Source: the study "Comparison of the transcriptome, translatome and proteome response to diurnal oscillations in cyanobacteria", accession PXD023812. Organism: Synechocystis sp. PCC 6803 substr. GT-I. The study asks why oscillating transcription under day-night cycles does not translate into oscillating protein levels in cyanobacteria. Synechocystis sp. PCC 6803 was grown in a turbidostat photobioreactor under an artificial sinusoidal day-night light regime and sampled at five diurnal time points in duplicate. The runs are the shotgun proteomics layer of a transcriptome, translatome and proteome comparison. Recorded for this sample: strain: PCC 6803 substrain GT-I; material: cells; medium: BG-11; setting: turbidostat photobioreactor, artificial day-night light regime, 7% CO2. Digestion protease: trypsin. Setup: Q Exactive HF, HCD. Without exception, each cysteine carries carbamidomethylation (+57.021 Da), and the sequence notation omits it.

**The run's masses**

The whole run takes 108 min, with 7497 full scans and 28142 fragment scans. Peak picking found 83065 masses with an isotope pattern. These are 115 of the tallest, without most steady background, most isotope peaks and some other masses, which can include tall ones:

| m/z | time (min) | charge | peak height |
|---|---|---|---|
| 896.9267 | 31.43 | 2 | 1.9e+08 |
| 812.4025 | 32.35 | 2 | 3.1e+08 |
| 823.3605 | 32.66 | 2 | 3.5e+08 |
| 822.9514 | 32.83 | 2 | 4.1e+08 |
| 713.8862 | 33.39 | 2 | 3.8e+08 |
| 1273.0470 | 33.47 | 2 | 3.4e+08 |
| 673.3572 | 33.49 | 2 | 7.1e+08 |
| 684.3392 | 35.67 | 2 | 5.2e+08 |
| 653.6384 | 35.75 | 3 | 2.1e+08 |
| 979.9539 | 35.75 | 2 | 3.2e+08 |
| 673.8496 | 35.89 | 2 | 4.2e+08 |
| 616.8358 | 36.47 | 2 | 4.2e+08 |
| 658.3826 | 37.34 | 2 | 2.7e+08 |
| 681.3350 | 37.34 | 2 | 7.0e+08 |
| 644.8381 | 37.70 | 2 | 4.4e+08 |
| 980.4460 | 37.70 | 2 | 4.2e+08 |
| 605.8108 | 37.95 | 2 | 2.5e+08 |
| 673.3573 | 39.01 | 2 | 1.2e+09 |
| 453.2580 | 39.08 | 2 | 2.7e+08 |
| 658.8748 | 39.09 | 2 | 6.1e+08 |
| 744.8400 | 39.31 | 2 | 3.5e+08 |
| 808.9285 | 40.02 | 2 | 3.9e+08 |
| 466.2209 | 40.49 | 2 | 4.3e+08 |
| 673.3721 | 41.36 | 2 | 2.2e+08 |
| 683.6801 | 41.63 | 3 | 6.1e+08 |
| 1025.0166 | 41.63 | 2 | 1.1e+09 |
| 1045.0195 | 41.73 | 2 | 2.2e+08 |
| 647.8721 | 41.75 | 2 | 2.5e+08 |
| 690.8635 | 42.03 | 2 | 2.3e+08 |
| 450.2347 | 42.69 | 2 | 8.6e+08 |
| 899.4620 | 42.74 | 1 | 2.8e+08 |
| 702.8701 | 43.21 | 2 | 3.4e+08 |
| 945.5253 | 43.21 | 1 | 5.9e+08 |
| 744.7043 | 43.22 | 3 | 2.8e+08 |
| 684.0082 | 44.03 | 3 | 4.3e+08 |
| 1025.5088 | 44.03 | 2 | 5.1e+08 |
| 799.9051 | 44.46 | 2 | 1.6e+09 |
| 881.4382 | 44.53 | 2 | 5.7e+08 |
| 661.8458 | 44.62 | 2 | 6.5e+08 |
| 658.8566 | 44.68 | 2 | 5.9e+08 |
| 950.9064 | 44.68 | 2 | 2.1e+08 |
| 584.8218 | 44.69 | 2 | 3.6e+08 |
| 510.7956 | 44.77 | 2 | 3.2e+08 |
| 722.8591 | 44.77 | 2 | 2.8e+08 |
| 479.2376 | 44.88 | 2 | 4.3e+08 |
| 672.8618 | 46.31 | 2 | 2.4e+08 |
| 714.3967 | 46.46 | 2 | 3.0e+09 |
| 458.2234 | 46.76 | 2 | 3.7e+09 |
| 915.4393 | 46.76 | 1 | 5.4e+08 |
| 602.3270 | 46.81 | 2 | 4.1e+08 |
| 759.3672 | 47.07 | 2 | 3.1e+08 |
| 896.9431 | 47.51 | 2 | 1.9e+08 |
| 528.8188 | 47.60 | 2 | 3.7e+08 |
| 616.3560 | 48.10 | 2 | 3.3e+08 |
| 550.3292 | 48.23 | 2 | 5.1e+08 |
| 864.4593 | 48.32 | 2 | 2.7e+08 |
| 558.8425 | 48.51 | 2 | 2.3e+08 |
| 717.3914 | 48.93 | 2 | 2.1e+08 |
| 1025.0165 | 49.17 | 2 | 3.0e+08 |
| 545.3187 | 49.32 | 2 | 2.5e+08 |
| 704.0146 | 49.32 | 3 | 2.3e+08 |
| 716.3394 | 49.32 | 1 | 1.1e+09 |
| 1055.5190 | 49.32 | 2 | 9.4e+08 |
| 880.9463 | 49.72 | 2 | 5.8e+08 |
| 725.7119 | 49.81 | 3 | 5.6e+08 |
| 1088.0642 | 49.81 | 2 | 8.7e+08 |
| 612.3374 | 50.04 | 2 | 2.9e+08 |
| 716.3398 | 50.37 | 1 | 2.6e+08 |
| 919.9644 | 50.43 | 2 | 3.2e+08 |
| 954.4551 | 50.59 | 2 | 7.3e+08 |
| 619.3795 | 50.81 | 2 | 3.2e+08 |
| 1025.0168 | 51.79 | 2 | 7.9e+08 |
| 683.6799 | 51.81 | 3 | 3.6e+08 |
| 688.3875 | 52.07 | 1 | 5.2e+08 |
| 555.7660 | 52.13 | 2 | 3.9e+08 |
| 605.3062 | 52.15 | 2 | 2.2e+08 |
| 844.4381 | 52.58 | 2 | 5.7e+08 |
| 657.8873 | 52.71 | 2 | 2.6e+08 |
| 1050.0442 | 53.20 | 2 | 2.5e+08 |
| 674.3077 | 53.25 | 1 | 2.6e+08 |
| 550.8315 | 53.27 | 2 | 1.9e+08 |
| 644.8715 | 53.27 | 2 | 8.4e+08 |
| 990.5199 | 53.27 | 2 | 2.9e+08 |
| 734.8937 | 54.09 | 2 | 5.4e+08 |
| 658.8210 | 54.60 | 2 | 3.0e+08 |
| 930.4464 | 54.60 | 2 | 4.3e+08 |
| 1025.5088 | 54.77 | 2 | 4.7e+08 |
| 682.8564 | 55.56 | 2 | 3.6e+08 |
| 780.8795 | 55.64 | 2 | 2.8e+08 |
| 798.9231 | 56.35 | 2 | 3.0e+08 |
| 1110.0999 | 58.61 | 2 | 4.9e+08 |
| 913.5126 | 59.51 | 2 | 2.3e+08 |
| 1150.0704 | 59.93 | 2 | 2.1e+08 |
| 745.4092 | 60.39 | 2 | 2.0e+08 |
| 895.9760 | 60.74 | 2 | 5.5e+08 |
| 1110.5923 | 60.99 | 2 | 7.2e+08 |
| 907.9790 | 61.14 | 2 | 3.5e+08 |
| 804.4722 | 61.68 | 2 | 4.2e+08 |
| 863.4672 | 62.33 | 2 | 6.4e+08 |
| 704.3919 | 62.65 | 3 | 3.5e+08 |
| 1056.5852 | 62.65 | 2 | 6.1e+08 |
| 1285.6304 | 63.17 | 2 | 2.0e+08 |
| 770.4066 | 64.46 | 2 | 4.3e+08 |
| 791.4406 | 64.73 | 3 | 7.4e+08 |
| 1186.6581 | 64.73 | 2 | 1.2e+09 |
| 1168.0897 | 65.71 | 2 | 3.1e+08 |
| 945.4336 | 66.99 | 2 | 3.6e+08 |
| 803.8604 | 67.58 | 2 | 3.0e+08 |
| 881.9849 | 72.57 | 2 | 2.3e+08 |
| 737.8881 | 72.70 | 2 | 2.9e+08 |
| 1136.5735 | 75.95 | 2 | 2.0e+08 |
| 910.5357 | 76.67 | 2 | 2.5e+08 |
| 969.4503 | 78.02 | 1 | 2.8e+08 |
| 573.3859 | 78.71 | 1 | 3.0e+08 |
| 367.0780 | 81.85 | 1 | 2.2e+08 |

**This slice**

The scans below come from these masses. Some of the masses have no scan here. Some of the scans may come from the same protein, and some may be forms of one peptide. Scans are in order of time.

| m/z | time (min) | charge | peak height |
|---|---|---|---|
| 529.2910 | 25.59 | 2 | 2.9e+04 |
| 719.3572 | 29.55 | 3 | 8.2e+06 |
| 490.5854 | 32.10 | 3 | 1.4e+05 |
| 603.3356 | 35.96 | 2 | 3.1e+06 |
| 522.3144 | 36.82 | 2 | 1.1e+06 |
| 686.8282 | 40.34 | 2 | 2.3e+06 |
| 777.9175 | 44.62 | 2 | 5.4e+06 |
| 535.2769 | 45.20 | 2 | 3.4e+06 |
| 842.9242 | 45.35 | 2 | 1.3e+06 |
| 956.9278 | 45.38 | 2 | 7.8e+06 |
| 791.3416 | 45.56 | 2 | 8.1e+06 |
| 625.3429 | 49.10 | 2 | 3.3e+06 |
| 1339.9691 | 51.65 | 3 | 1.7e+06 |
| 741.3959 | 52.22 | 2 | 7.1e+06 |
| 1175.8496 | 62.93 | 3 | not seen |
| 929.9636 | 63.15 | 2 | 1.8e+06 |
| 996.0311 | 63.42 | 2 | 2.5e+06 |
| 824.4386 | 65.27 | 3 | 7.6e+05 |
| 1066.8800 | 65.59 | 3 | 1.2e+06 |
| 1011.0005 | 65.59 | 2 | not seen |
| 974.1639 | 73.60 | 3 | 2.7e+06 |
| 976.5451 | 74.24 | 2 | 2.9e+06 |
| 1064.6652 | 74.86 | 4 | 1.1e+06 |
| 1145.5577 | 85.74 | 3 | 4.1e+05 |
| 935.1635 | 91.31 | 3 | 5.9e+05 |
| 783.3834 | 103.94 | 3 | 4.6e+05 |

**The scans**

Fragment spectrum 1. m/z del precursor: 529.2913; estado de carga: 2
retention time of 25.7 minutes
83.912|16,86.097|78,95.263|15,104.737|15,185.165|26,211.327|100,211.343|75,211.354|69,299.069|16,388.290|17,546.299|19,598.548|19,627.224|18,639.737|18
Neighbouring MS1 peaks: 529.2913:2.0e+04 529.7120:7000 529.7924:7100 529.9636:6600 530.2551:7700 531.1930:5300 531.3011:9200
Marked peaks:
86.097 → L/I immonium
546.299 → y6
Peptide: GVGIGQGAVSGR, probability 60%; another sequence or form, probability 40%
Protein: Pyruvate kinase 2 (pyk2, P73534), if the peptide is right

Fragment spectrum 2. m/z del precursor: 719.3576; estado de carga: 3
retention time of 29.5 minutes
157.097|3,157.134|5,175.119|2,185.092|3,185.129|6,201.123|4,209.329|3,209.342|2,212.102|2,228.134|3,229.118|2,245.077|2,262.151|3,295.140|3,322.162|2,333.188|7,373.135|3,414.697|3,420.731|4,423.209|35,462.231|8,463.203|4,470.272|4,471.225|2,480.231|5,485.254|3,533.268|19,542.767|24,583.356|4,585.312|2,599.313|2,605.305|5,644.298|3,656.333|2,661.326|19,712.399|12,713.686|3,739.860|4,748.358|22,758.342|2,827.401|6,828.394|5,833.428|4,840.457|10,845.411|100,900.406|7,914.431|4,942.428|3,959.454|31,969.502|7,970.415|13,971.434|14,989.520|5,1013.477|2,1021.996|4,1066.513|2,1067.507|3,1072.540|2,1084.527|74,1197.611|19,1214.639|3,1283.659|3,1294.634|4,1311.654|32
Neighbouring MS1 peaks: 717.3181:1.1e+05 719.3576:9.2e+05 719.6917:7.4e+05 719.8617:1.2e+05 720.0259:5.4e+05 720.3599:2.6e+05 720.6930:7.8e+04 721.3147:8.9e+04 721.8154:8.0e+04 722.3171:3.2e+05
Marked peaks:
157.097 → internal-PS-28
157.134 → a2
175.119 → y1
185.092 → internal-PS
185.129 → b2
201.123 → internal-DI-28
212.102 → internal-NP
228.134 → internal-IN
229.118 → internal-DI
245.077 → internal-ED
262.151 → y2
322.162 → y6-18(2+)
333.188 → y3
373.135 → internal-QED
414.697 → y8-17(2+)
420.731 → b7(2+)
423.209 → y8(2+)
462.231 → y4
470.272 → b4
471.225 → y9-18(2+)
480.231 → y9(2+)
485.254 → b8(2+)
533.268 → y5
542.767 → b9(2+)
583.356 → b5
599.313 → b10(2+)
644.298 → y6-17
656.333 → b11(2+)
661.326 → y6
712.399 → b6
713.686 → precursor-17(3+)
739.860 → b13-17(2+)
748.358 → y7
827.401 → y8-18
840.457 → b7
845.411 → y8
942.428 → y9-17
959.454 → y9
969.502 → b8
1013.477 → y18-17(2+)
1021.996 → y18(2+)
1066.513 → b9-18
1067.507 → b9-17
1072.540 → y10
1084.527 → b9
1197.611 → b10
1283.659 → a11
1294.634 → b11-17
1311.654 → b11
Peptide: IAERIEQEDINPSQAEASR, probability 99%
Protein: Pyruvate kinase 2 (pyk2, P73534)

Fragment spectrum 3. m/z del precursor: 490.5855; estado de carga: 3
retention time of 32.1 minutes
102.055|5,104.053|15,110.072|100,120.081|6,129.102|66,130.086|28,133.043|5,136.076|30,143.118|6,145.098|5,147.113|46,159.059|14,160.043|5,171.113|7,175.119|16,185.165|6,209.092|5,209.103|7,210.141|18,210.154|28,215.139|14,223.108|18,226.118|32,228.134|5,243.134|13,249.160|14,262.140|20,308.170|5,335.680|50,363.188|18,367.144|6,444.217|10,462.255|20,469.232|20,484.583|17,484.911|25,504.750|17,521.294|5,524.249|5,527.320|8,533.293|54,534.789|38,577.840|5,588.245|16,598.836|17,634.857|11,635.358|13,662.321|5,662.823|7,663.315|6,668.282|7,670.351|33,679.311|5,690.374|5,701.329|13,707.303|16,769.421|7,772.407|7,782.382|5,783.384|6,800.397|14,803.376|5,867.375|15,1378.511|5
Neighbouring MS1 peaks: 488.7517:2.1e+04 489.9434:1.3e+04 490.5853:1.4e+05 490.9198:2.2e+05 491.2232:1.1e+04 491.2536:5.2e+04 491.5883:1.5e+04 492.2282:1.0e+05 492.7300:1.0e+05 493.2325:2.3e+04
Marked peaks:
102.055 → E immonium
104.053 → M immonium
110.072 → H immonium
129.102 → y1-18
130.086 → y1-17
143.118 → internal-AV-28
147.113 → y1
160.043 → b1
171.113 → internal-AV
209.103 → internal-HA
215.139 → internal-EL-28
243.134 → internal-EL
262.140 → y2
308.170 → internal-VHA
335.680 → y6(2+)
363.188 → y3
462.255 → y4
469.232 → b8(2+)
484.583 → precursor-18(3+)
484.911 → precursor-17(3+)
504.750 → b9(2+)
533.293 → y5
534.789 → y10(2+)
588.245 → b5
598.836 → y11(2+)
662.321 → b12(2+)
662.823 → b12(2+) iso1
670.351 → y6
701.329 → b6
769.421 → y7
772.407 → a7
782.382 → b7-18
800.397 → b7
Peptide: (fo)-MNKGELVHAVTDK, probability 85%; another sequence or form, probability 15%
Protein: DNA-binding protein HU (hup, P73418)

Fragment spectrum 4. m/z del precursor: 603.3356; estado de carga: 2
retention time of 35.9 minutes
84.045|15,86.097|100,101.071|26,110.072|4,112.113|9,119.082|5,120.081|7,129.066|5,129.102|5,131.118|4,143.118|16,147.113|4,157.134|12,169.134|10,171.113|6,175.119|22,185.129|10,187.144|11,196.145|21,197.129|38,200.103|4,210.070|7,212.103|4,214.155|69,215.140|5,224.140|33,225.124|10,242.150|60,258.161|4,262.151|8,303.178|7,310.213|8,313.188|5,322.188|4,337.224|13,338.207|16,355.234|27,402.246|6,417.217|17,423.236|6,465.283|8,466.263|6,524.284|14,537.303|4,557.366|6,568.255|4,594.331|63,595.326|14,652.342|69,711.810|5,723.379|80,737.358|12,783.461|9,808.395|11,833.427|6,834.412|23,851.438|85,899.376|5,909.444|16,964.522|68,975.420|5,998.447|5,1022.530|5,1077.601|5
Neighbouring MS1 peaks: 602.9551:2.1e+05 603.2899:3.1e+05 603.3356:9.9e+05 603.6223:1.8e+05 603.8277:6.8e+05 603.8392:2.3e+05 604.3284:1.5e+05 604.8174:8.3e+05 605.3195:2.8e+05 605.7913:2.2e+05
Marked peaks:
84.045 → Q-17 immonium
86.097 → L/I immonium
101.071 → a1
120.081 → F immonium
129.066 → internal-AG
175.119 → y1
200.103 → internal-QA
214.155 → a2
224.140 → b2-18
225.124 → b2-17
242.150 → b2
313.188 → internal-IQA
322.188 → y2
337.224 → b3-18
338.207 → b3-17
355.234 → b3
417.217 → y8-18(2+)
423.236 → y3
465.283 → b4-18
466.263 → b4-17
524.284 → y4
537.303 → b5-17
594.331 → precursor-18(2+)
595.326 → y5
652.342 → y6
723.379 → y7
833.427 → y8-18
834.412 → y8-17
851.438 → y8
964.522 → y9
1077.601 → y10
Peptide: QLIQAGATTFR, probability 99%
Protein: Pyruvate kinase 2 (pyk2, P73534)

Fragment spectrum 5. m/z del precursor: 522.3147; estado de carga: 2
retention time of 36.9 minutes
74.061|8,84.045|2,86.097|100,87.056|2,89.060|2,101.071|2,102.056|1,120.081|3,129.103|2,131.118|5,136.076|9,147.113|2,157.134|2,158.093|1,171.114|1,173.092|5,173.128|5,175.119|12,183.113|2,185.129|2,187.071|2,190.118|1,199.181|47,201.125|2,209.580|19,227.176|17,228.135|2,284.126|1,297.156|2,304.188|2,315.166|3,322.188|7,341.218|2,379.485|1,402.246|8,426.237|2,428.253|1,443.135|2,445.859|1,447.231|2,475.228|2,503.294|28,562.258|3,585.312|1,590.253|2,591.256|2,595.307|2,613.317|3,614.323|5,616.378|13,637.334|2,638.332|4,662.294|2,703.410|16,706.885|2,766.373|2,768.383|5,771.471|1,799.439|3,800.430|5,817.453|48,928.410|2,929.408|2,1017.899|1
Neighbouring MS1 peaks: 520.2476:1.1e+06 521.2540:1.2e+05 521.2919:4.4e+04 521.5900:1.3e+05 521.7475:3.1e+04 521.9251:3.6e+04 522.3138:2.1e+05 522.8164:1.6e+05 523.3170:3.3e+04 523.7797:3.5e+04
Marked peaks:
74.061 → T immonium
86.097 → L/I immonium
87.056 → N immonium
158.093 → y1-17
171.114 → internal-AV
173.128 → internal-SI-28
175.119 → y1
183.113 → internal-SI-18
199.181 → a2
201.125 → internal-SI
227.176 → b2
228.135 → internal-LN
297.156 → internal-LNS-18
315.166 → internal-LNS
341.218 → b3
402.246 → y4
428.253 → b4
503.294 → y5
616.378 → y6
703.410 → y7
799.439 → y8-18
800.430 → y8-17
817.453 → y8
Peptide: LLNSITGAVR, probability 99%
Protein: histidine kinase (slr0484, Q55177)

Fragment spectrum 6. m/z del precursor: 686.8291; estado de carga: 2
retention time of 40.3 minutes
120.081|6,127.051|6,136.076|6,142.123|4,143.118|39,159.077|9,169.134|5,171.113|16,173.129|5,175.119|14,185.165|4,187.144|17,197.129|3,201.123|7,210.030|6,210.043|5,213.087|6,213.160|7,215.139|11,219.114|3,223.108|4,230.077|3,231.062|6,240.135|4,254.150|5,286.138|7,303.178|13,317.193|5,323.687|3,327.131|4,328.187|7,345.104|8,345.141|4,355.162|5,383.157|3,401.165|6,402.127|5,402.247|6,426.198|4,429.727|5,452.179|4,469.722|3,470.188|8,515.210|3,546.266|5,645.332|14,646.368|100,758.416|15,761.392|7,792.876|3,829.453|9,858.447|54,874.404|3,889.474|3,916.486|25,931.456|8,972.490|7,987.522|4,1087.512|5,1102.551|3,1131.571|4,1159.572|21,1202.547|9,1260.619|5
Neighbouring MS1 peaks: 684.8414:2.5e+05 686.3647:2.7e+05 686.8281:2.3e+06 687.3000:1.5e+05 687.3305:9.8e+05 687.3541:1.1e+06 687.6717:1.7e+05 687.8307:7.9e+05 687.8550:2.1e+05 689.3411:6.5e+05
Marked peaks:
120.081 → F immonium
143.118 → a2
171.113 → b2
175.119 → y1
213.087 → internal-PD
230.077 → internal-DN
231.062 → internal-DD
286.138 → b3
303.178 → y2
327.131 → internal-DNP
345.104 → internal-DDN
383.157 → b4-18
401.165 → b4
402.247 → y3
429.727 → y7(2+)
515.210 → b5
646.368 → y5
761.392 → y6
858.447 → y7
972.490 → y8
1087.512 → y9
1202.547 → y10
Peptide: GIDDNPDPFVQR, probability 99%
Protein: histidine kinase (slr0484, Q55177)

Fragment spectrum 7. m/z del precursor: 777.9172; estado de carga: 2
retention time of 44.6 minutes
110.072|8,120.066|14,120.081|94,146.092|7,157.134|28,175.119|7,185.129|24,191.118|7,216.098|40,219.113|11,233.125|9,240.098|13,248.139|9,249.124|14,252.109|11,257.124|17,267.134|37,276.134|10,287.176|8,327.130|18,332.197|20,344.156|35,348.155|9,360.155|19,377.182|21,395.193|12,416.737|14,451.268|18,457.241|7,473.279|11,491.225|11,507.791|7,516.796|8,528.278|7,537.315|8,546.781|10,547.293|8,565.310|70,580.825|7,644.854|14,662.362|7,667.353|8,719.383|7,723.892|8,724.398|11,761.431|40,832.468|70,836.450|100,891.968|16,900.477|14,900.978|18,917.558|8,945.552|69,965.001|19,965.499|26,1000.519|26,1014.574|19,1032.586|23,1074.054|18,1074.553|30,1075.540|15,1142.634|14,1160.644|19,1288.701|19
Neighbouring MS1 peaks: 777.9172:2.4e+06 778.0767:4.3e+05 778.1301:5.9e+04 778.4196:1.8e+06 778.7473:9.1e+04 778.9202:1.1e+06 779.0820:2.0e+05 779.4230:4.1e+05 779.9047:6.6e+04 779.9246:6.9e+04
Marked peaks:
110.072 → H immonium
120.066 → y1
120.081 → F immonium
157.134 → internal-AL-28
185.129 → internal-AL
216.098 → internal-SQ
248.139 → internal-QF-28
249.124 → y2-18
252.109 → internal-HN
257.124 → internal-QQ
267.134 → y2
276.134 → internal-QF
344.156 → internal-SQQ
377.182 → y3-18
395.193 → y3
416.737 → b8(2+)
451.268 → b4
457.241 → internal-LSQQ
473.279 → b9(2+)
491.225 → internal-SQQF
507.791 → b10-18(2+)
516.796 → b10(2+)
537.315 → a5
547.293 → b5-18
565.310 → b5
580.825 → b11(2+)
644.854 → b12(2+)
662.362 → b6
761.431 → b7
832.468 → b8
917.558 → a9
945.552 → b9
1014.574 → b10-18
1032.586 → b10
1142.634 → b11-18
1160.644 → b11
1288.701 → b12
Peptide: ITVHNPVALSQQFT, probability 99%
Protein: Global nitrogen regulator (ntcA, P33779)

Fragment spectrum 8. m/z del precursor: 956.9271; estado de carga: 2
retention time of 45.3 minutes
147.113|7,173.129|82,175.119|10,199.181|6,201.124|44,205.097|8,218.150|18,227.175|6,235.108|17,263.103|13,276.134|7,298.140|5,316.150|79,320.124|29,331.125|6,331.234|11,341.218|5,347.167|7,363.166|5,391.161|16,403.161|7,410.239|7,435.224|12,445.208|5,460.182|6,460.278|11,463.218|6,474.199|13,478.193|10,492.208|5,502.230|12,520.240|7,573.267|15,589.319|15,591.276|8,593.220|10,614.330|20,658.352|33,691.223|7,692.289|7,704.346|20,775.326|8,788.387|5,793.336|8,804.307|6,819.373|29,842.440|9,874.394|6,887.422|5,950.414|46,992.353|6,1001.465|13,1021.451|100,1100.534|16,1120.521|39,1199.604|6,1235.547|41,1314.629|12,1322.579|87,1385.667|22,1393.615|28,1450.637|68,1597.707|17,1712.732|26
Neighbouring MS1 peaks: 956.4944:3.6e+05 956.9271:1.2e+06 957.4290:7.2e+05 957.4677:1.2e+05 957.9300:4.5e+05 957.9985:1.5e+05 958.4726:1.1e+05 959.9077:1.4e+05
Marked peaks:
147.113 → y1
173.129 → a2
201.124 → b2
205.097 → internal-FG
218.150 → y2
235.108 → internal-DF-28
263.103 → internal-DF
276.134 → internal-FGA
298.140 → b3-18
316.150 → b3
320.124 → internal-DFG
331.125 → internal-GASD
331.234 → y3
363.166 → internal-FGAS
391.161 → internal-DFGA
435.224 → a4
445.208 → b4-18
460.278 → y4
463.218 → b4
502.230 → b5-18
520.240 → b5
573.267 → b6-18
589.319 → y5
591.276 → b6
704.346 → y6
775.326 → b8-18
793.336 → b8
819.373 → y7
874.394 → b9-18
950.414 → y8
1021.451 → y9
1120.521 → y10
1235.547 → y11
1322.579 → y12
1393.615 → y13
1450.637 → y14
1597.707 → y15
1712.732 → y16
Peptide: TVDFGASDVAMDDEEIAK, probability 99%
Protein: Phosphate-binding protein (pstS, Q55199)

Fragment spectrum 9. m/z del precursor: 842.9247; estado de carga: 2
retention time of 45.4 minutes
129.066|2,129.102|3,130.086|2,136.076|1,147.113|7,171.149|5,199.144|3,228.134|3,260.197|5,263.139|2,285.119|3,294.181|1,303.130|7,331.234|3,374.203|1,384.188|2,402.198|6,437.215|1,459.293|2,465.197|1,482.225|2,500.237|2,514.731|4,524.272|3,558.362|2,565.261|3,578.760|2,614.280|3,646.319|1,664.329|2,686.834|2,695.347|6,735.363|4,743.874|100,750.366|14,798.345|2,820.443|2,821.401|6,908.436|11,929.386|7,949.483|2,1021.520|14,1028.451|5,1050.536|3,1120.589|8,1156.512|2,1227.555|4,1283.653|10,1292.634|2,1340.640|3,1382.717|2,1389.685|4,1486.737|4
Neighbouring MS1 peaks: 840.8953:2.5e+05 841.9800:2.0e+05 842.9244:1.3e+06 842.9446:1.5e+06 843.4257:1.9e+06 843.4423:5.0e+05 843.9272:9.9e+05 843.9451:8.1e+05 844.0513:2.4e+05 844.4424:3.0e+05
Marked peaks:
129.102 → y1-18
130.086 → y1-17
136.076 → Y immonium
147.113 → y1
285.119 → b3-18
294.181 → y2
303.130 → b3
374.203 → a4
384.188 → b4-18
402.198 → b4
524.272 → y4
565.261 → b5
646.319 → b6-18
664.329 → b6
750.366 → y6
821.401 → y7
908.436 → y8
1021.520 → y9
1120.589 → y10
1283.653 → y11
1382.717 → y12
Peptide: SSQVYVLSAPETEFK, probability 99%
Protein: histidine kinase (slr0484, Q55177)

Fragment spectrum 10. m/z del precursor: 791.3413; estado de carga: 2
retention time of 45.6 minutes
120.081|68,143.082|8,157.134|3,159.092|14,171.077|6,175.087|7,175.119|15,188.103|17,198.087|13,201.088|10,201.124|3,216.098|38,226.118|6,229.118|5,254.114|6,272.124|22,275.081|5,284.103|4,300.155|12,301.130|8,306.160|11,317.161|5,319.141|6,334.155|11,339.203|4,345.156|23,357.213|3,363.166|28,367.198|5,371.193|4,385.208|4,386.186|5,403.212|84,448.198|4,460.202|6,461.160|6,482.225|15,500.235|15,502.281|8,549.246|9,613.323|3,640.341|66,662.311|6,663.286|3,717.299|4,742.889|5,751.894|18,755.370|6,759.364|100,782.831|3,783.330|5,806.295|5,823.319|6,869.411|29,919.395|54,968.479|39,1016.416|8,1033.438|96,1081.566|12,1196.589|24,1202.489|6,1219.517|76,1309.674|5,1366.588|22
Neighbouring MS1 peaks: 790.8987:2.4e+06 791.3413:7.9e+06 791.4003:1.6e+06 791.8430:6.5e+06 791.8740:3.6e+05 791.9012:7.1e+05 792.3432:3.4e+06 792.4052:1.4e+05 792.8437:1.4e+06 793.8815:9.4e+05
Marked peaks:
120.081 → F immonium
159.092 → W immonium
175.119 → y1
188.103 → a2
198.087 → b2-18
216.098 → b2
275.081 → internal-NC
301.130 → internal-WN
306.160 → y2
334.155 → internal-FW
345.156 → b3-18
363.166 → b3
386.186 → y3-17
403.212 → y3
448.198 → internal-FWN
460.202 → y7(2+)
461.160 → internal-WNC
502.281 → y4
549.246 → b4
662.311 → y5
663.286 → b5
759.364 → y6
782.831 → precursor-17(2+)
783.330 → precursor-17(2+) iso1
806.295 → b6-17
823.319 → b6
919.395 → y7
1016.416 → y8-17
1033.438 → y8
1202.489 → y9-17
1219.517 → y9
1366.588 → y10
Peptide: NTFWNCPCVPMR, probability 99%
Protein: Ferredoxin-thioredoxin reductase, catalytic chain (ftrC, Q55389)

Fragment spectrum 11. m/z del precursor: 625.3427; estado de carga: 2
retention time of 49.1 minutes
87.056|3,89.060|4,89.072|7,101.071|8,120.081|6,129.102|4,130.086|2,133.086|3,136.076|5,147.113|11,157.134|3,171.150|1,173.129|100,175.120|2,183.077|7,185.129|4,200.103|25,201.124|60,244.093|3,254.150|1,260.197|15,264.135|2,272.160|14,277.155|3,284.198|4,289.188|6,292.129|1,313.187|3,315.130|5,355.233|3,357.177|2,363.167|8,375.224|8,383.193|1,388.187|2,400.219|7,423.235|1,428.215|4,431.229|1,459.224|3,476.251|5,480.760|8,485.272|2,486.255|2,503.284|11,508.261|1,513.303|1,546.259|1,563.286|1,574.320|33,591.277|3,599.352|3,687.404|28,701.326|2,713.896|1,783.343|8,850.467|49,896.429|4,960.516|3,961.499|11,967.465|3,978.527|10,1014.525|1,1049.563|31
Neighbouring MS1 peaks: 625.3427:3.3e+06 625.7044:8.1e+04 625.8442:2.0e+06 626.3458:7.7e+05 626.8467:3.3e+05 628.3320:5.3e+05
Marked peaks:
101.071 → Q immonium
129.102 → y1-18
130.086 → y1-17
136.076 → Y immonium
147.113 → y1
157.134 → internal-LA-28
173.129 → a2
185.129 → internal-LA
200.103 → internal-AQ
201.124 → b2
244.093 → internal-QD
254.150 → b3-18
260.197 → y2
264.135 → internal-QY-28
272.160 → b3
277.155 → internal-YL
292.129 → internal-QY
313.187 → internal-LAQ
315.130 → internal-AQD
357.177 → internal-QDL
363.167 → internal-AQY
375.224 → y3
383.193 → b4-17
400.219 → b4
428.215 → internal-LAQD
476.251 → internal-LAQY
480.760 → y8-18(2+)
485.272 → y4-18
486.255 → y4-17
503.284 → y4
546.259 → b5-17
563.286 → b5
574.320 → y5
687.404 → y6
850.467 → y7
960.516 → y8-18
961.499 → y8-17
978.527 → y8
1049.563 → y9
Peptide: SLAQYLAQDLK, probability 99%
Protein: Sll1135 protein (sll1135, P73476)
Likely co-fragmented peptide: GIIAIGAYAMDR (2+, m/z 625.83): y1 175.120, b3 284.198, b4 355.233, y7 783.343, y8 896.429, y9 967.465

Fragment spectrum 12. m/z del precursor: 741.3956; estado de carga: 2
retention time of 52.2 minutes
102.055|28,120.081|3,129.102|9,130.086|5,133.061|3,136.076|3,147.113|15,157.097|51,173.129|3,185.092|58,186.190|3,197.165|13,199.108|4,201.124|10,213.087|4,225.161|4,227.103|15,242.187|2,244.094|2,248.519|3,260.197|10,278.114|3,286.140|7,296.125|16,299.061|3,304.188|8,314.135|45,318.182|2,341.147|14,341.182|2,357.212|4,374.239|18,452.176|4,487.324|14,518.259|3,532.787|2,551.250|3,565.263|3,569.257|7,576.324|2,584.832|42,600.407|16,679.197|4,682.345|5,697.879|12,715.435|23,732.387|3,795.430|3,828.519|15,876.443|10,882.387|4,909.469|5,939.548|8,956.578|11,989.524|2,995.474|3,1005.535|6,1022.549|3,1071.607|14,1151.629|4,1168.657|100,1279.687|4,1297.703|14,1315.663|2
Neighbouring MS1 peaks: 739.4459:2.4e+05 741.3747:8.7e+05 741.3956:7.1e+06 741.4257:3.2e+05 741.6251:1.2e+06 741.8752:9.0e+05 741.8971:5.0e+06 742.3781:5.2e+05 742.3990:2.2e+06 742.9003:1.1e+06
Marked peaks:
102.055 → E immonium
129.102 → y1-18
130.086 → y1-17
147.113 → y1
157.097 → a2
185.092 → b2
199.108 → internal-PE-28
213.087 → internal-PD
227.103 → internal-PE
242.187 → y2-18
244.094 → internal-DQ
260.197 → y2
286.140 → a3
296.125 → b3-18
314.135 → b3
341.147 → internal-PDQ
357.212 → y3-17
374.239 → y3
487.324 → y4
569.257 → internal-PDQLD
576.324 → y10-17(2+)
584.832 → y10(2+)
600.407 → y5
682.345 → internal-PDQLDL
697.879 → y12(2+)
715.435 → y6
732.387 → precursor-18(2+)
828.519 → y7
882.387 → b8
939.548 → y8-17
956.578 → y8
995.474 → b9
1071.607 → y9
1151.629 → y10-17
1168.657 → y10
1279.687 → y11-18
1297.703 → y11
Peptide: SPEPDQLDLLNLK, probability 99%
Protein: Slr1724 protein (slr1724, P73856)

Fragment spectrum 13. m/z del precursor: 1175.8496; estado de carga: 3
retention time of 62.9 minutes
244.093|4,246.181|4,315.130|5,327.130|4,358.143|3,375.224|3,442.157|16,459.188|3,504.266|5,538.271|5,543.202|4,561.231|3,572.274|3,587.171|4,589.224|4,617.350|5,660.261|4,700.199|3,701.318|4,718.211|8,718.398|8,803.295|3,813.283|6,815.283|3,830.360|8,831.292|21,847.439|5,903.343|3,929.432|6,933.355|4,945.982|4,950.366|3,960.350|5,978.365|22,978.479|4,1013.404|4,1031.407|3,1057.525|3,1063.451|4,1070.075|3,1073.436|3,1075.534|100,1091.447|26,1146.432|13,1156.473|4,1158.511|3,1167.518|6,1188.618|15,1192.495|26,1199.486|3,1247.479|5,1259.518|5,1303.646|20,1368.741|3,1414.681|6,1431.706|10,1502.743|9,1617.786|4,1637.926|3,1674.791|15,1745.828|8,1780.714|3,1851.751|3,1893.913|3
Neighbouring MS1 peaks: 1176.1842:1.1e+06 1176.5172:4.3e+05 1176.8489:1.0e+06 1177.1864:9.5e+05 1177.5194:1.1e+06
Marked peaks:
244.093 → internal-QD
246.181 → y2
315.130 → internal-DAQ
327.130 → internal-PDN
358.143 → internal-PME
375.224 → y3
442.157 → internal-PDND
459.188 → internal-PMET
504.266 → y4
538.271 → y9(2+)
572.274 → internal-PMETL
587.171 → b4
589.224 → internal-PDNDF
617.350 → y5
660.261 → internal-PDNDFA
700.199 → b5-18
701.318 → internal-PMETLE
718.211 → b5
718.398 → y6
803.295 → a6
813.283 → b6-18
831.292 → b6
847.439 → y7
950.366 → a7
960.350 → b7-18
978.365 → b7
978.479 → y8
1057.525 → y9-18
1063.451 → a8
1073.436 → b8-18
1075.534 → y9
1091.447 → b8
1158.511 → y21-18(2+)
1167.518 → y21(2+)
1188.618 → y10
1192.495 → b9
1303.646 → y11
1414.681 → y12-17
1431.706 → y12
1502.743 → y13
1674.791 → y15
1745.828 → y16
1780.714 → b14
1851.751 → b15
Peptide: ECHCMLFLTPDNDFAGDAQDIPMETLEEVK, probability 99%
Protein: Ferredoxin-thioredoxin reductase, catalytic chain (ftrC, Q55389)

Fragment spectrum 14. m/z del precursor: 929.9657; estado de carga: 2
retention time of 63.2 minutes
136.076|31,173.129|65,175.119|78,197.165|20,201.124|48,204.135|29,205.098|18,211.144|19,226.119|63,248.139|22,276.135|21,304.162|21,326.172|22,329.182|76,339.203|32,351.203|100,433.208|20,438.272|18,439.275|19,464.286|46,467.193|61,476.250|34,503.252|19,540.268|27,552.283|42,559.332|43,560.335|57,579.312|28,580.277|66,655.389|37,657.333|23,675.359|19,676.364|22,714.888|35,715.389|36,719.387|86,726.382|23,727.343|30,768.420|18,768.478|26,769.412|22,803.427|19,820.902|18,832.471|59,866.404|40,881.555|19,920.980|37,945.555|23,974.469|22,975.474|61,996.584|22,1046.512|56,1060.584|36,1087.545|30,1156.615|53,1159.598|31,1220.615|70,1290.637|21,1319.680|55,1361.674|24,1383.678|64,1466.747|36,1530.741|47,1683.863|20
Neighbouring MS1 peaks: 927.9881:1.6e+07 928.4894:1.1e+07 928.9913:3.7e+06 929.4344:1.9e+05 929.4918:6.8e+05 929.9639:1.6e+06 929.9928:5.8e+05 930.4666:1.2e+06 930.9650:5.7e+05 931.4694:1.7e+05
Marked peaks:
136.076 → Y immonium
173.129 → a2
175.119 → y1
201.124 → b2
329.182 → b3
476.250 → b4
552.283 → internal-LQFY
655.389 → y6-64
719.387 → y6
768.478 → y7-64
820.902 → y13-18(2+)
832.471 → y7
881.555 → y8-64
945.555 → y8
996.584 → y9-64
1060.584 → y9
1156.615 → y10-64
1220.615 → y10
1319.680 → y11-64
1383.678 → y11
1466.747 → y12-64
1530.741 → y12
Peptide: SLQFYCDILGM(ox)NLLR, probability 99%
Protein: Probable lactoylglutathione lyase (gloA, Q55595)

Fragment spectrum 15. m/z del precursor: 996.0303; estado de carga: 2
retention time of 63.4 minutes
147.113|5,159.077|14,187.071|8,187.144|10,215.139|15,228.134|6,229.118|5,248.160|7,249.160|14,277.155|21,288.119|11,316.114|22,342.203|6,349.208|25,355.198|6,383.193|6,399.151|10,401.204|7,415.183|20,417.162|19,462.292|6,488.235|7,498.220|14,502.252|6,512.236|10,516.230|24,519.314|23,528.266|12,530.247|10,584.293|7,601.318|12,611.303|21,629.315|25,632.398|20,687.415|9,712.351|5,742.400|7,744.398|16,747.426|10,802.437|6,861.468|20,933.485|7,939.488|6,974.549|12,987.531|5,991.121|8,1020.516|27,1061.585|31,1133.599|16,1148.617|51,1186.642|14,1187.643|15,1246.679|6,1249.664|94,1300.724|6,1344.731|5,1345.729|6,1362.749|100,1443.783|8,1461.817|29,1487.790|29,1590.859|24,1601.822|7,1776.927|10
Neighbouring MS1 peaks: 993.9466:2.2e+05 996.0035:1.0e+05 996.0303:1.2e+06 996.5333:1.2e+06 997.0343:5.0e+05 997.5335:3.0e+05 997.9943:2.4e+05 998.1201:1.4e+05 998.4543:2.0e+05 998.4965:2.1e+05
Marked peaks:
249.160 → a2
277.155 → b2
502.252 → y10-17(2+)
687.415 → y7
744.398 → y15(2+)
802.437 → y8
933.485 → y9
939.488 → y18(2+)
987.531 → precursor-17(2+)
1020.516 → y10
1133.599 → y11
1246.679 → y12
1487.790 → y15
1601.822 → y16
Peptide: LYINPGSLISMDGGLVVSR, probability 90%
Protein: Slr1570 protein (slr1570, P74603)

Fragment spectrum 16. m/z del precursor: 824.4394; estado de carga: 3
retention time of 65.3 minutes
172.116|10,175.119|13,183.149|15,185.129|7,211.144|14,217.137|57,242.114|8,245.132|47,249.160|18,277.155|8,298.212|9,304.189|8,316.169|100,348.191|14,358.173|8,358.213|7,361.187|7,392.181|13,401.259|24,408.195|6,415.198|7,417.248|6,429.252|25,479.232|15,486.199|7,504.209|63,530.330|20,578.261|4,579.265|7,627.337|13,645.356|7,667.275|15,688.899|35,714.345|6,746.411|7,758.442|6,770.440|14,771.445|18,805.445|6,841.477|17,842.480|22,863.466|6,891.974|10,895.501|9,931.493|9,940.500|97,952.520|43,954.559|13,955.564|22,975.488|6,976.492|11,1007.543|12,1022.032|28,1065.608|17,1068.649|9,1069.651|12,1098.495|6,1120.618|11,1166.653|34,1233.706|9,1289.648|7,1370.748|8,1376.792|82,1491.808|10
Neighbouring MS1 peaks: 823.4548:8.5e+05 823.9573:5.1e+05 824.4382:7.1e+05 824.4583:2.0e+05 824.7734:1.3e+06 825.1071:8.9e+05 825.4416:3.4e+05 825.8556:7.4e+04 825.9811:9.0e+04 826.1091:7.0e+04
Marked peaks:
175.119 → y1
183.149 → internal-PI-28
185.129 → internal-IA
211.144 → internal-PI
217.137 → a2
242.114 → internal-PGS
245.132 → b2
298.212 → internal-IAI
316.169 → b3
348.191 → internal-AIY
401.259 → a4
417.248 → y3
429.252 → b4
504.209 → internal-PGSFD
530.330 → y4
645.356 → y5
688.899 → y12(2+)
746.411 → y13(2+)
758.442 → y6
863.466 → y15(2+)
891.974 → y16(2+)
895.501 → y7
931.493 → y17-18(2+)
940.500 → y17(2+)
952.520 → y8
1022.032 → y18(2+)
1065.608 → y9
1166.653 → y10
1376.792 → y12
1491.808 → y13
Peptide: MIAIYPGSFDPITLGHLDIIER, probability 99%
Protein: Phosphopantetheine adenylyltransferase (coaD, Q55435)
Likely co-fragmented peptide: LYDWLIAPVANELK (2+, m/z 822.95): b2 277.155, b3 392.181, b4 578.261, y7 770.440, y8 841.477, y9 954.559

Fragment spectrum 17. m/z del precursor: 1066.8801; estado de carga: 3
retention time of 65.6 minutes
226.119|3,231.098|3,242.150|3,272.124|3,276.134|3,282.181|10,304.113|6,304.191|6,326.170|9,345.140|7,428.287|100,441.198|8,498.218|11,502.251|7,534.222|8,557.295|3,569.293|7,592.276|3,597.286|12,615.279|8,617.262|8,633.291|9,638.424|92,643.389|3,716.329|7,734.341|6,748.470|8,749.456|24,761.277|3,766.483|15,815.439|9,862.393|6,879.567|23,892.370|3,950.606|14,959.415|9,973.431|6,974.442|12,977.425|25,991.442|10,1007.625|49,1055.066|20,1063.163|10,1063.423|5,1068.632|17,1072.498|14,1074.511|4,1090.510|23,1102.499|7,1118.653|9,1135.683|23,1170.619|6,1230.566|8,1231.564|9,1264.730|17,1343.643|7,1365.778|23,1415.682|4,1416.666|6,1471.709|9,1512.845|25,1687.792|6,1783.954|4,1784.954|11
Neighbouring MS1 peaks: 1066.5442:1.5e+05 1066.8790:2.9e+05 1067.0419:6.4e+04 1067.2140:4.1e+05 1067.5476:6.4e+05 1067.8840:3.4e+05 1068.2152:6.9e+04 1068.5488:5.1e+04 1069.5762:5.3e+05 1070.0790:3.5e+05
Marked peaks:
226.119 → internal-QP
231.098 → internal-TE
242.150 → internal-LQ
272.124 → internal-N(deam)GV
282.181 → internal-PLA
304.113 → internal-SDT
326.170 → internal-DLP
345.140 → internal-TQD
428.287 → y4
441.198 → internal-DLPD
498.218 → internal-PDLN(deam)G
502.251 → b5
597.286 → internal-PDLN(deam)GV
615.279 → b6-18
633.291 → b6
638.424 → y6
716.329 → b7-18
734.341 → b7
749.456 → y7-17
766.483 → y7
862.393 → b8
879.567 → y8
950.606 → y9
959.415 → b9-18
977.425 → b9
1007.625 → y10
1055.066 → y20(2+)
1072.498 → b10-18
1090.510 → b10
1118.653 → y11-17
1135.683 → y11
1264.730 → y12
1365.778 → y13
1415.682 → b13
1512.845 → y14
1783.954 → y17
Peptide: VVSDTMTQDLPDLN(deam)GVFTEQGALQPLPLAK, probability 95%
Protein: Slr1977 protein (slr1977, P74128)

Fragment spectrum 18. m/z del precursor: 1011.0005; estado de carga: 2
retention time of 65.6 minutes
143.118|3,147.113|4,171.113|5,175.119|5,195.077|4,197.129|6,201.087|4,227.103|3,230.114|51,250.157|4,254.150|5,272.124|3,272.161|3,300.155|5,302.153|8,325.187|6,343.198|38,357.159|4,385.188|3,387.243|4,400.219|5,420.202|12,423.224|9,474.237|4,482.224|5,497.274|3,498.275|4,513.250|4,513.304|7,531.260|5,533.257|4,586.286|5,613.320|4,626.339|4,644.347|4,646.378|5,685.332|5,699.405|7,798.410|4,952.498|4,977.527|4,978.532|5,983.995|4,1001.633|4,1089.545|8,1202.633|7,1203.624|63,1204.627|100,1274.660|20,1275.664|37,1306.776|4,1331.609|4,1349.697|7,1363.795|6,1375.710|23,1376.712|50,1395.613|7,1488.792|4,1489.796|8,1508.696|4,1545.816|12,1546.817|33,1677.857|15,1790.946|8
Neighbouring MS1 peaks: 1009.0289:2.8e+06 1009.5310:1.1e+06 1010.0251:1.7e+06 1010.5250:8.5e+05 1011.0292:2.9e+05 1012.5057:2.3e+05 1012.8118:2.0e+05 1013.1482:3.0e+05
Marked peaks: nothing assigned
Peptide: no confident match

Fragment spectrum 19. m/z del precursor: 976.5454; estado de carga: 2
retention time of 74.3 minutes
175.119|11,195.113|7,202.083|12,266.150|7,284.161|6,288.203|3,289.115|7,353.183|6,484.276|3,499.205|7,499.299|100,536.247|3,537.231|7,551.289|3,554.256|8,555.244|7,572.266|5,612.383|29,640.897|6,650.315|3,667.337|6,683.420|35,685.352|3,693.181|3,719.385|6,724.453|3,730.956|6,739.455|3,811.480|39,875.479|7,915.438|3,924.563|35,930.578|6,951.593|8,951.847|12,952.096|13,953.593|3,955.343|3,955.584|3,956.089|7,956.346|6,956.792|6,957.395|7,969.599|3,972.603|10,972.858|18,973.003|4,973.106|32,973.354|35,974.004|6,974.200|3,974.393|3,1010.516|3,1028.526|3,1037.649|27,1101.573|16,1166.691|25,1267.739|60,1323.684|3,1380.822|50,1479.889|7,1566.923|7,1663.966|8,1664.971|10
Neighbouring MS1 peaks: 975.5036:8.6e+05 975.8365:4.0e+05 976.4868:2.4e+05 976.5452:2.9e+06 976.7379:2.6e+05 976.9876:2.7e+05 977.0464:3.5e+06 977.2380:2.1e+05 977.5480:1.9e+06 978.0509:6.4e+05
Marked peaks:
175.119 → y1
202.083 → b2
266.150 → internal-PSV-18
284.161 → internal-PSV
288.203 → y2
289.115 → b3
484.276 → internal-ELLQ
499.299 → y4
554.256 → b6-18
555.244 → b6-17
572.266 → b6
612.383 → y5
667.337 → b7-18
683.420 → y6
685.352 → b7
811.480 → y7
915.438 → b9
924.563 → y8
1010.516 → b10-18
1028.526 → b10
1037.649 → y9
1166.691 → y10
1267.739 → y11
1323.684 → b13-17
1380.822 → y12
1479.889 → y13
1566.923 → y14
1663.966 → y15
1664.971 → y15 iso1
Peptide: SNSPSVLTELLQALPNLR, probability 99%
Protein: histidine kinase (slr0484, Q55177)

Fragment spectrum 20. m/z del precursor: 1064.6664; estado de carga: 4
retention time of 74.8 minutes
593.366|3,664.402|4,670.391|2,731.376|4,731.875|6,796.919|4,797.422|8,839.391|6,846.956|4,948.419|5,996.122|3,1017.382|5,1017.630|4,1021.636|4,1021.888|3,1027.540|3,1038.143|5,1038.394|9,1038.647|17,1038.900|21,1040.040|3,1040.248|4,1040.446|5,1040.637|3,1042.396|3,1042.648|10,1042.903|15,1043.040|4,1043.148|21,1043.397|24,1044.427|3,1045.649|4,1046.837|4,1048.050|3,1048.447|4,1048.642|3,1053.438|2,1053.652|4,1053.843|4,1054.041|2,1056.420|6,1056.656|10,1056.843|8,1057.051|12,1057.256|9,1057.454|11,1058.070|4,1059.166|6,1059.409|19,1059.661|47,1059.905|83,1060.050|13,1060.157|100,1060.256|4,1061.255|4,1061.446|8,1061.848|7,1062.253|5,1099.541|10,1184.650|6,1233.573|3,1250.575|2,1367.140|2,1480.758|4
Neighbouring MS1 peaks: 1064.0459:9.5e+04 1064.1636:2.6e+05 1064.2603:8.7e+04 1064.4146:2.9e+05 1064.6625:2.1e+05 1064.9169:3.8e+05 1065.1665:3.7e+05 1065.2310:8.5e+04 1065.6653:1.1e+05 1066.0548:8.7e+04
Marked peaks: nothing assigned
Peptide: not identified

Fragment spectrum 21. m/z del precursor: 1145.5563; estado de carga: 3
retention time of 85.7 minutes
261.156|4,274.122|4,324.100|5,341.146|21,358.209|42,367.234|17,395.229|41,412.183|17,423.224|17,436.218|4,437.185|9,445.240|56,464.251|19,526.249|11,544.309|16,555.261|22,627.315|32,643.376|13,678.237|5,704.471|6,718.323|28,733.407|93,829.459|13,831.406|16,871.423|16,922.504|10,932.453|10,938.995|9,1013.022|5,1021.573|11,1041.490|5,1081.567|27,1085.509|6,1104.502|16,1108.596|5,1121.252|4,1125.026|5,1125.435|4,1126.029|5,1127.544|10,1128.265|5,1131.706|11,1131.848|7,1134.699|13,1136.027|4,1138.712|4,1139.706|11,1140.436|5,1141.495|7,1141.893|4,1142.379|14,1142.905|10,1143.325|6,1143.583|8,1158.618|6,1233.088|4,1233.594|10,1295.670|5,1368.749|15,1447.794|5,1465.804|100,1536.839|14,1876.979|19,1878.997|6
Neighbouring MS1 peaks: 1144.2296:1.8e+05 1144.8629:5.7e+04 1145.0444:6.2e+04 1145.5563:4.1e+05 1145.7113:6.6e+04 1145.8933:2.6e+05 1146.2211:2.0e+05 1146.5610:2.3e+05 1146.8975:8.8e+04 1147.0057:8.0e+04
Marked peaks:
261.156 → y3
274.122 → internal-IC
324.100 → internal-CY
341.146 → internal-PDQ
358.209 → y4
367.234 → a4
395.229 → b4
412.183 → internal-PDQA
423.224 → internal-PPLD
437.185 → internal-ICY
445.240 → y5
544.309 → y6
555.261 → b5
643.376 → y7
718.323 → b6
733.407 → y14(2+)
829.459 → y8
831.406 → b7
932.453 → b8
938.995 → y18(2+)
1104.502 → b10
1158.618 → y11
1368.749 → y13
1447.794 → y14-18
1465.804 → y14
1536.839 → y15
1876.979 → y18
Peptide: (pyro)-QAVICYLTDGYGSFPDQAPPLDTLWVVSPGGK, probability 99%
Protein: Sll7028 protein (sll7028, Q6ZEH0)

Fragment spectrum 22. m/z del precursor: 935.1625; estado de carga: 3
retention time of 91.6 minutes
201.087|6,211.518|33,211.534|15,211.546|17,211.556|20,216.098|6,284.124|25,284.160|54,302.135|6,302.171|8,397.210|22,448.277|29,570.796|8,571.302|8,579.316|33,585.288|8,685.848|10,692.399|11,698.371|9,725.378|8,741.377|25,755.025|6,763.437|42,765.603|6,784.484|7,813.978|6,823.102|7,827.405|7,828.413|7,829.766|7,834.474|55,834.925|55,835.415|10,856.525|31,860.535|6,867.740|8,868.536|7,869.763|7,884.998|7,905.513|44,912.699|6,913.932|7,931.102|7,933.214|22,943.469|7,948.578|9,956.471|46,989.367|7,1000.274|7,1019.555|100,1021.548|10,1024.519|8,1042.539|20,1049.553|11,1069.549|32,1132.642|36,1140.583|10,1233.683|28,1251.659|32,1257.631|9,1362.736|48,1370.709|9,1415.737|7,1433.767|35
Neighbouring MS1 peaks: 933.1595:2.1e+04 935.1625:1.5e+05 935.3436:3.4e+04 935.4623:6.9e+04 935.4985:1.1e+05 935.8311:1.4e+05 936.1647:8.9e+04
Marked peaks:
201.087 → internal-AE
216.098 → internal-SQ
284.124 → internal-PN(deam)A
284.160 → b3-18
302.135 → internal-AET
302.171 → b3
397.210 → internal-IPN(deam)A
448.277 → y4
579.316 → y5
585.288 → b6
692.399 → y6
698.371 → b7
763.437 → y7
834.474 → y8
905.513 → y9
943.469 → b10
1019.555 → y10
1042.539 → b11
1132.642 → y11
1233.683 → y12
1251.659 → y25(2+)
1257.631 → b13
1362.736 → y13
1370.709 → b14
1433.767 → y14
Peptide: TSIPN(deam)AISSAVSQIAETLNAAAIMSLTK, probability 95%
Protein: Pyruvate kinase 2 (pyk2, P73534)

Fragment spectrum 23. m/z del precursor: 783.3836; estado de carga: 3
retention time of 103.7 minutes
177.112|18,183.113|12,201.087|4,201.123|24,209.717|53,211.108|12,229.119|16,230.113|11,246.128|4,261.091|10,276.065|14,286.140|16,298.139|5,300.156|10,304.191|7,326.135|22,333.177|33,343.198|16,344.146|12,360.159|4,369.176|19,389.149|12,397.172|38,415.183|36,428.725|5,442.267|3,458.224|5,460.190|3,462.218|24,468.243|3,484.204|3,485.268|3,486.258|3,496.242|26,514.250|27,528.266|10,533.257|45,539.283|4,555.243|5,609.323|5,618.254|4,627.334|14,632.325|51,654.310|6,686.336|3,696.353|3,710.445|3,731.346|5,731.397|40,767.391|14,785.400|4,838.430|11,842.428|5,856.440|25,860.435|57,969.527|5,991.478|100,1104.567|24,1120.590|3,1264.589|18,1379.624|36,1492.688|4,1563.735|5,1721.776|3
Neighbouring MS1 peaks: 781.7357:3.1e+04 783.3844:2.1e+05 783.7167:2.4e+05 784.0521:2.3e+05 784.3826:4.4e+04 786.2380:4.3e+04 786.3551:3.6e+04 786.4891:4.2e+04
Marked peaks:
201.087 → internal-AE
201.123 → a2
211.108 → b2-18
229.119 → b2
230.113 → internal-SAA
261.091 → internal-ME
276.065 → internal-DC
286.140 → internal-VDA
300.156 → internal-AID
326.135 → b3-18
333.177 → y3
343.198 → internal-ISAA
344.146 → b3
360.159 → internal-MEV
389.149 → internal-IDC
397.172 → b4-18
415.183 → b4
462.218 → y4
486.258 → a5
496.242 → y9(2+)
514.250 → b5
533.257 → y5
609.323 → b6-18
627.334 → b6
632.325 → y6
696.353 → b7-18
731.397 → y7
767.391 → b8-18
785.400 → b8
838.430 → b9-18
842.428 → y8-18
856.440 → b9
860.435 → y8
969.527 → b10
991.478 → y9
1104.567 → y10
1264.589 → y11
1379.624 → y12
1492.688 → y13
1563.735 → y14
Peptide: EVDAVISAAIDCIMEVVAEGEK, probability 99%
Protein: DNA-binding protein HU (hup, P73418)

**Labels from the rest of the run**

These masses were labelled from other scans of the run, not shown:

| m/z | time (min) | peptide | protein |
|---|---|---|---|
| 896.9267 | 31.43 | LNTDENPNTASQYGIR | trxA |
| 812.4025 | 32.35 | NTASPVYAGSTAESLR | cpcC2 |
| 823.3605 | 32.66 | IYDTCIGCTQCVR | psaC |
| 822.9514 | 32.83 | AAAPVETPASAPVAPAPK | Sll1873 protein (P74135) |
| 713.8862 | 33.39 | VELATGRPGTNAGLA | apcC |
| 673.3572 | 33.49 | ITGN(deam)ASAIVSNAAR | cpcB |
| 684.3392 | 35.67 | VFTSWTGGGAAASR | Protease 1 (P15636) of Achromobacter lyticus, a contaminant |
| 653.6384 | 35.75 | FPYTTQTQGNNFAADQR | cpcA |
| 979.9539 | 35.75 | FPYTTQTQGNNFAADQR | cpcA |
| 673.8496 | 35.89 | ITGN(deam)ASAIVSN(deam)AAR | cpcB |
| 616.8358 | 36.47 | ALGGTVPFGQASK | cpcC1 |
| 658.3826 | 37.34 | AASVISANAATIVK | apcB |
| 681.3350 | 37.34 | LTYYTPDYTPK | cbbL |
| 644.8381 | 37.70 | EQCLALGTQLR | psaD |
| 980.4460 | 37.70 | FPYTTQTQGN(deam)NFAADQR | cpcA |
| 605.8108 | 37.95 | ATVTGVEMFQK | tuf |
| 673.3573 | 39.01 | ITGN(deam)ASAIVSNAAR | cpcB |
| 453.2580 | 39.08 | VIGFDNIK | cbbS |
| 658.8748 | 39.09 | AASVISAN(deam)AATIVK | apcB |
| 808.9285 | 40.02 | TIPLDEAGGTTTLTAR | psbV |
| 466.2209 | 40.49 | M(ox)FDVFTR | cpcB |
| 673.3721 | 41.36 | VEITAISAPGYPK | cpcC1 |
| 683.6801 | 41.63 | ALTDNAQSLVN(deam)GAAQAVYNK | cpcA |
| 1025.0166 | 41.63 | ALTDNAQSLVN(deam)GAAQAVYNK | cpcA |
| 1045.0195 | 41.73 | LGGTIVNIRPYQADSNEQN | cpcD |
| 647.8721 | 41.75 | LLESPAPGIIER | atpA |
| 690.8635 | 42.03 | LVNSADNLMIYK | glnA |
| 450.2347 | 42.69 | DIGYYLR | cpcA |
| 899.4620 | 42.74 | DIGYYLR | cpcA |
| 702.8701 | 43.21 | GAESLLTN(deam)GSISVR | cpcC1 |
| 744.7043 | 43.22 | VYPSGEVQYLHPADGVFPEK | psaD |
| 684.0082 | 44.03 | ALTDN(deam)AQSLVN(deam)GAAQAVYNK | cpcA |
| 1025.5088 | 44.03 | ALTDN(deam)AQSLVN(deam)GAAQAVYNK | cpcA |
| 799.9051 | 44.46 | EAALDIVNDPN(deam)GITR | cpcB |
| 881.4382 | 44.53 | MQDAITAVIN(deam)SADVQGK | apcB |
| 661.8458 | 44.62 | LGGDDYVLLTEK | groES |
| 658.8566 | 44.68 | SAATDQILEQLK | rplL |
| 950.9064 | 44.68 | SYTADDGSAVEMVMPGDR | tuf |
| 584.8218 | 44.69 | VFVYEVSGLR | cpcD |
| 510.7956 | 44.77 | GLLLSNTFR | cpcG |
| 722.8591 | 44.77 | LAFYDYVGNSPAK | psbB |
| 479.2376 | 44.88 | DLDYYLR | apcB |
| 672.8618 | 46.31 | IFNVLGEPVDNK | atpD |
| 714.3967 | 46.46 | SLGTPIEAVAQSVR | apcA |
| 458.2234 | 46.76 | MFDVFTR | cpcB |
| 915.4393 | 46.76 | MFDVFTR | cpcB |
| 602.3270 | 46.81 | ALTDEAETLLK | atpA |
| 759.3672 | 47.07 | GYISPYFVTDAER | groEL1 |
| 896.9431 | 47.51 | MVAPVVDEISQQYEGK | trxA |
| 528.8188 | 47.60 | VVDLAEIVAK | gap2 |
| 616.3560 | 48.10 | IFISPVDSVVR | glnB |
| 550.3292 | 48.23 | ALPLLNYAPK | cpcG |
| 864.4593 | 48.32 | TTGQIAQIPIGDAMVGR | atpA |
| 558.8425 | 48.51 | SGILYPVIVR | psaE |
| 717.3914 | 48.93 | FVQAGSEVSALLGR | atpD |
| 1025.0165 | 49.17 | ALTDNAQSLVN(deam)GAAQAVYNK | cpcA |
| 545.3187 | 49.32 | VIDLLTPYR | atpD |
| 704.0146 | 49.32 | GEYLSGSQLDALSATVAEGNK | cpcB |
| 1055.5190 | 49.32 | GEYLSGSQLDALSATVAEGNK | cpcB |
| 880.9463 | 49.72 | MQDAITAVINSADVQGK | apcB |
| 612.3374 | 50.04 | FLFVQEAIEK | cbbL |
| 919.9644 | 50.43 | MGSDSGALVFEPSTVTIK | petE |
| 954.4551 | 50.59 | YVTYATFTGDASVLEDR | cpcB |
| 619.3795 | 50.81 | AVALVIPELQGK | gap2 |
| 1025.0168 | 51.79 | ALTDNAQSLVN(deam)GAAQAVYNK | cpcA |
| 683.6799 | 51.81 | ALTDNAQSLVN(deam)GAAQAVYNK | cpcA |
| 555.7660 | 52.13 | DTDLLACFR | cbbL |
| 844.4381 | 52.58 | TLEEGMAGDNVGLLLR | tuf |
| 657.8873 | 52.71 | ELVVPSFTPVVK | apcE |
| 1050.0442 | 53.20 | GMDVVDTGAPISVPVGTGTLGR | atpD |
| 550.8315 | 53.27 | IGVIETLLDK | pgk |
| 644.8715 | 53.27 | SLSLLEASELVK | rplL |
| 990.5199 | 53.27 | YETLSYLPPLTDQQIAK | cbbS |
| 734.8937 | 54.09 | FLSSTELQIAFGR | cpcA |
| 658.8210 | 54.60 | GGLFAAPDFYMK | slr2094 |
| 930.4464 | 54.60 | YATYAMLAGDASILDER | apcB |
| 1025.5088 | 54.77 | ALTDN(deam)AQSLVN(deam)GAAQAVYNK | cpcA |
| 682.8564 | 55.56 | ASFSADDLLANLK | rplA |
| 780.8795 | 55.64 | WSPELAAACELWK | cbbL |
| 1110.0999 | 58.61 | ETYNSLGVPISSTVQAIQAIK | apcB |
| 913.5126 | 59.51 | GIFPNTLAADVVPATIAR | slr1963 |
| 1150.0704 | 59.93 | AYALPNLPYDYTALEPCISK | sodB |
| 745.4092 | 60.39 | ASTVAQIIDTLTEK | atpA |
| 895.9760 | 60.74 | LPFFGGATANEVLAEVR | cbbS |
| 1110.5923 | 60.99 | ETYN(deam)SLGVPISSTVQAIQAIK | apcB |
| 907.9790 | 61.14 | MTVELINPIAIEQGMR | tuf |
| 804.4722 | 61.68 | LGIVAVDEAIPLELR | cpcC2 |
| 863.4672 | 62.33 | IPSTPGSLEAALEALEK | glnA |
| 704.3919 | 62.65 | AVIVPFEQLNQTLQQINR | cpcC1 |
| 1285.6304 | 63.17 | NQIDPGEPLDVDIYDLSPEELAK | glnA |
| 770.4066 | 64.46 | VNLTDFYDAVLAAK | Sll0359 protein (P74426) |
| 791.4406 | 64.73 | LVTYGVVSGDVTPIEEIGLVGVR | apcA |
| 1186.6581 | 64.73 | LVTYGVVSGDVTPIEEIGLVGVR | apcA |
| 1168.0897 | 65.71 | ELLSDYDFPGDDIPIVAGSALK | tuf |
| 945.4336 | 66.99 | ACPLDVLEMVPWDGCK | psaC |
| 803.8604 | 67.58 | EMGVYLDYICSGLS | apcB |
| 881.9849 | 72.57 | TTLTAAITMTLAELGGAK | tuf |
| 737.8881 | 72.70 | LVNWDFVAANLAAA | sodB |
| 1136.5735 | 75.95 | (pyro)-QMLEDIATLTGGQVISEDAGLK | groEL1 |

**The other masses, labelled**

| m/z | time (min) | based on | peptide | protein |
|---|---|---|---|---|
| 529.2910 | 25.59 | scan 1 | GVGIGQGAVSGR (uncertain) | pyk2, if the peptide is right |
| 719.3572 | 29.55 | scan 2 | IAERIEQEDINPSQAEASR | pyk2 |
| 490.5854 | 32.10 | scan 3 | (fo)-MNKGELVHAVTDK | hup |
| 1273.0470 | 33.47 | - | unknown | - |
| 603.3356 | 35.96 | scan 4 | QLIQAGATTFR | pyk2 |
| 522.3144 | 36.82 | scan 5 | LLNSITGAVR | histidine kinase (Q55177) |
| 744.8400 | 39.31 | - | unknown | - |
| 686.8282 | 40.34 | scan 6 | GIDDNPDPFVQR | histidine kinase (Q55177) |
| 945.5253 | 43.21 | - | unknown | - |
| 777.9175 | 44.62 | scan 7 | ITVHNPVALSQQFT | ntcA |
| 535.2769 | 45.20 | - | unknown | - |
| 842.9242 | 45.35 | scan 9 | SSQVYVLSAPETEFK | histidine kinase (Q55177) |
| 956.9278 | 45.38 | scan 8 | TVDFGASDVAMDDEEIAK | pstS |
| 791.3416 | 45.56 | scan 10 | NTFWNCPCVPMR | ftrC |
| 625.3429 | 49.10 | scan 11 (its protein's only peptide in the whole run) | SLAQYLAQDLK | Sll1135 protein (P73476) (rests on one peptide) |
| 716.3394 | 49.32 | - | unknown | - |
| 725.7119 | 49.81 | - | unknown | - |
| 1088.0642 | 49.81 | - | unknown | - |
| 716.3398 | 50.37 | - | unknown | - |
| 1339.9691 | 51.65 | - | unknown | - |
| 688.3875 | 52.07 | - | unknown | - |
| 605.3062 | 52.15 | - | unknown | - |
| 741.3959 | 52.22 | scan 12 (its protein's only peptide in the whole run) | SPEPDQLDLLNLK | Slr1724 protein (P73856) (rests on one peptide) |
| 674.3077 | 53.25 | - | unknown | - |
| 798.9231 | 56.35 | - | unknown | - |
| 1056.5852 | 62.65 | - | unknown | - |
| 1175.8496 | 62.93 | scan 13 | ECHCMLFLTPDNDFAGDAQDIPMETLEEVK | ftrC |
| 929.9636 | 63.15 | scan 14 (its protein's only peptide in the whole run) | SLQFYCDILGM(ox)NLLR | gloA (rests on one peptide) |
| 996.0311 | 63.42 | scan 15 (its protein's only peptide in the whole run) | LYINPGSLISMDGGLVVSR | Slr1570 protein (P74603) (rests on one peptide) |
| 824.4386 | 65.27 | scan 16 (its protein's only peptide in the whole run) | MIAIYPGSFDPITLGHLDIIER | coaD (rests on one peptide) |
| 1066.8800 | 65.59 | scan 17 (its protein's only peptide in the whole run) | VVSDTMTQDLPDLN(deam)GVFTEQGALQPLPLAK | Slr1977 protein (P74128) (rests on one peptide) |
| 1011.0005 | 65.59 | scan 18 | unknown | - |
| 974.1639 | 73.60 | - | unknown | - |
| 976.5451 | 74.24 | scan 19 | SNSPSVLTELLQALPNLR | histidine kinase (Q55177) |
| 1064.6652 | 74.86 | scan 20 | unknown | - |
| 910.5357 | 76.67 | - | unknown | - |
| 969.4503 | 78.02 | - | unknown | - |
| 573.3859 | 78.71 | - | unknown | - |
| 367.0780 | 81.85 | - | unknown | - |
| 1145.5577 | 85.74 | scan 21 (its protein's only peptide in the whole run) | (pyro)-QAVICYLTDGYGSFPDQAPPLDTLWVVSPGGK | Sll7028 protein (Q6ZEH0) (rests on one peptide) |
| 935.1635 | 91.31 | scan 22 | TSIPN(deam)AISSAVSQIAETLNAAAIMSLTK | pyk2 |
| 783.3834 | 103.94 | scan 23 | EVDAVISAAIDCIMEVVAEGEK | hup |

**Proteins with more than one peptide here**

- Scans 2, 4 and 22: 3 peptides of Pyruvate kinase 2 (pyk2, P73534). These scans cover residues 28-38 and 338-384 of its 591 residues. Scan 1 may belong here too.
- Scans 3 and 23: 2 peptides of DNA-binding protein HU (hup, P73418). These scans cover residues 1-13 and 26-47 of its 100 residues.
- Scans 5, 6, 9 and 19: 4 peptides of histidine kinase (slr0484, Q55177). These scans cover residues 2-19, 74-88, 190-201 and 229-238 of its 675 residues.
- Scans 10 and 13: 2 peptides of Ferredoxin-thioredoxin reductase, catalytic chain (ftrC, Q55389). These scans cover residues 70-81 and 85-114 of its 118 residues.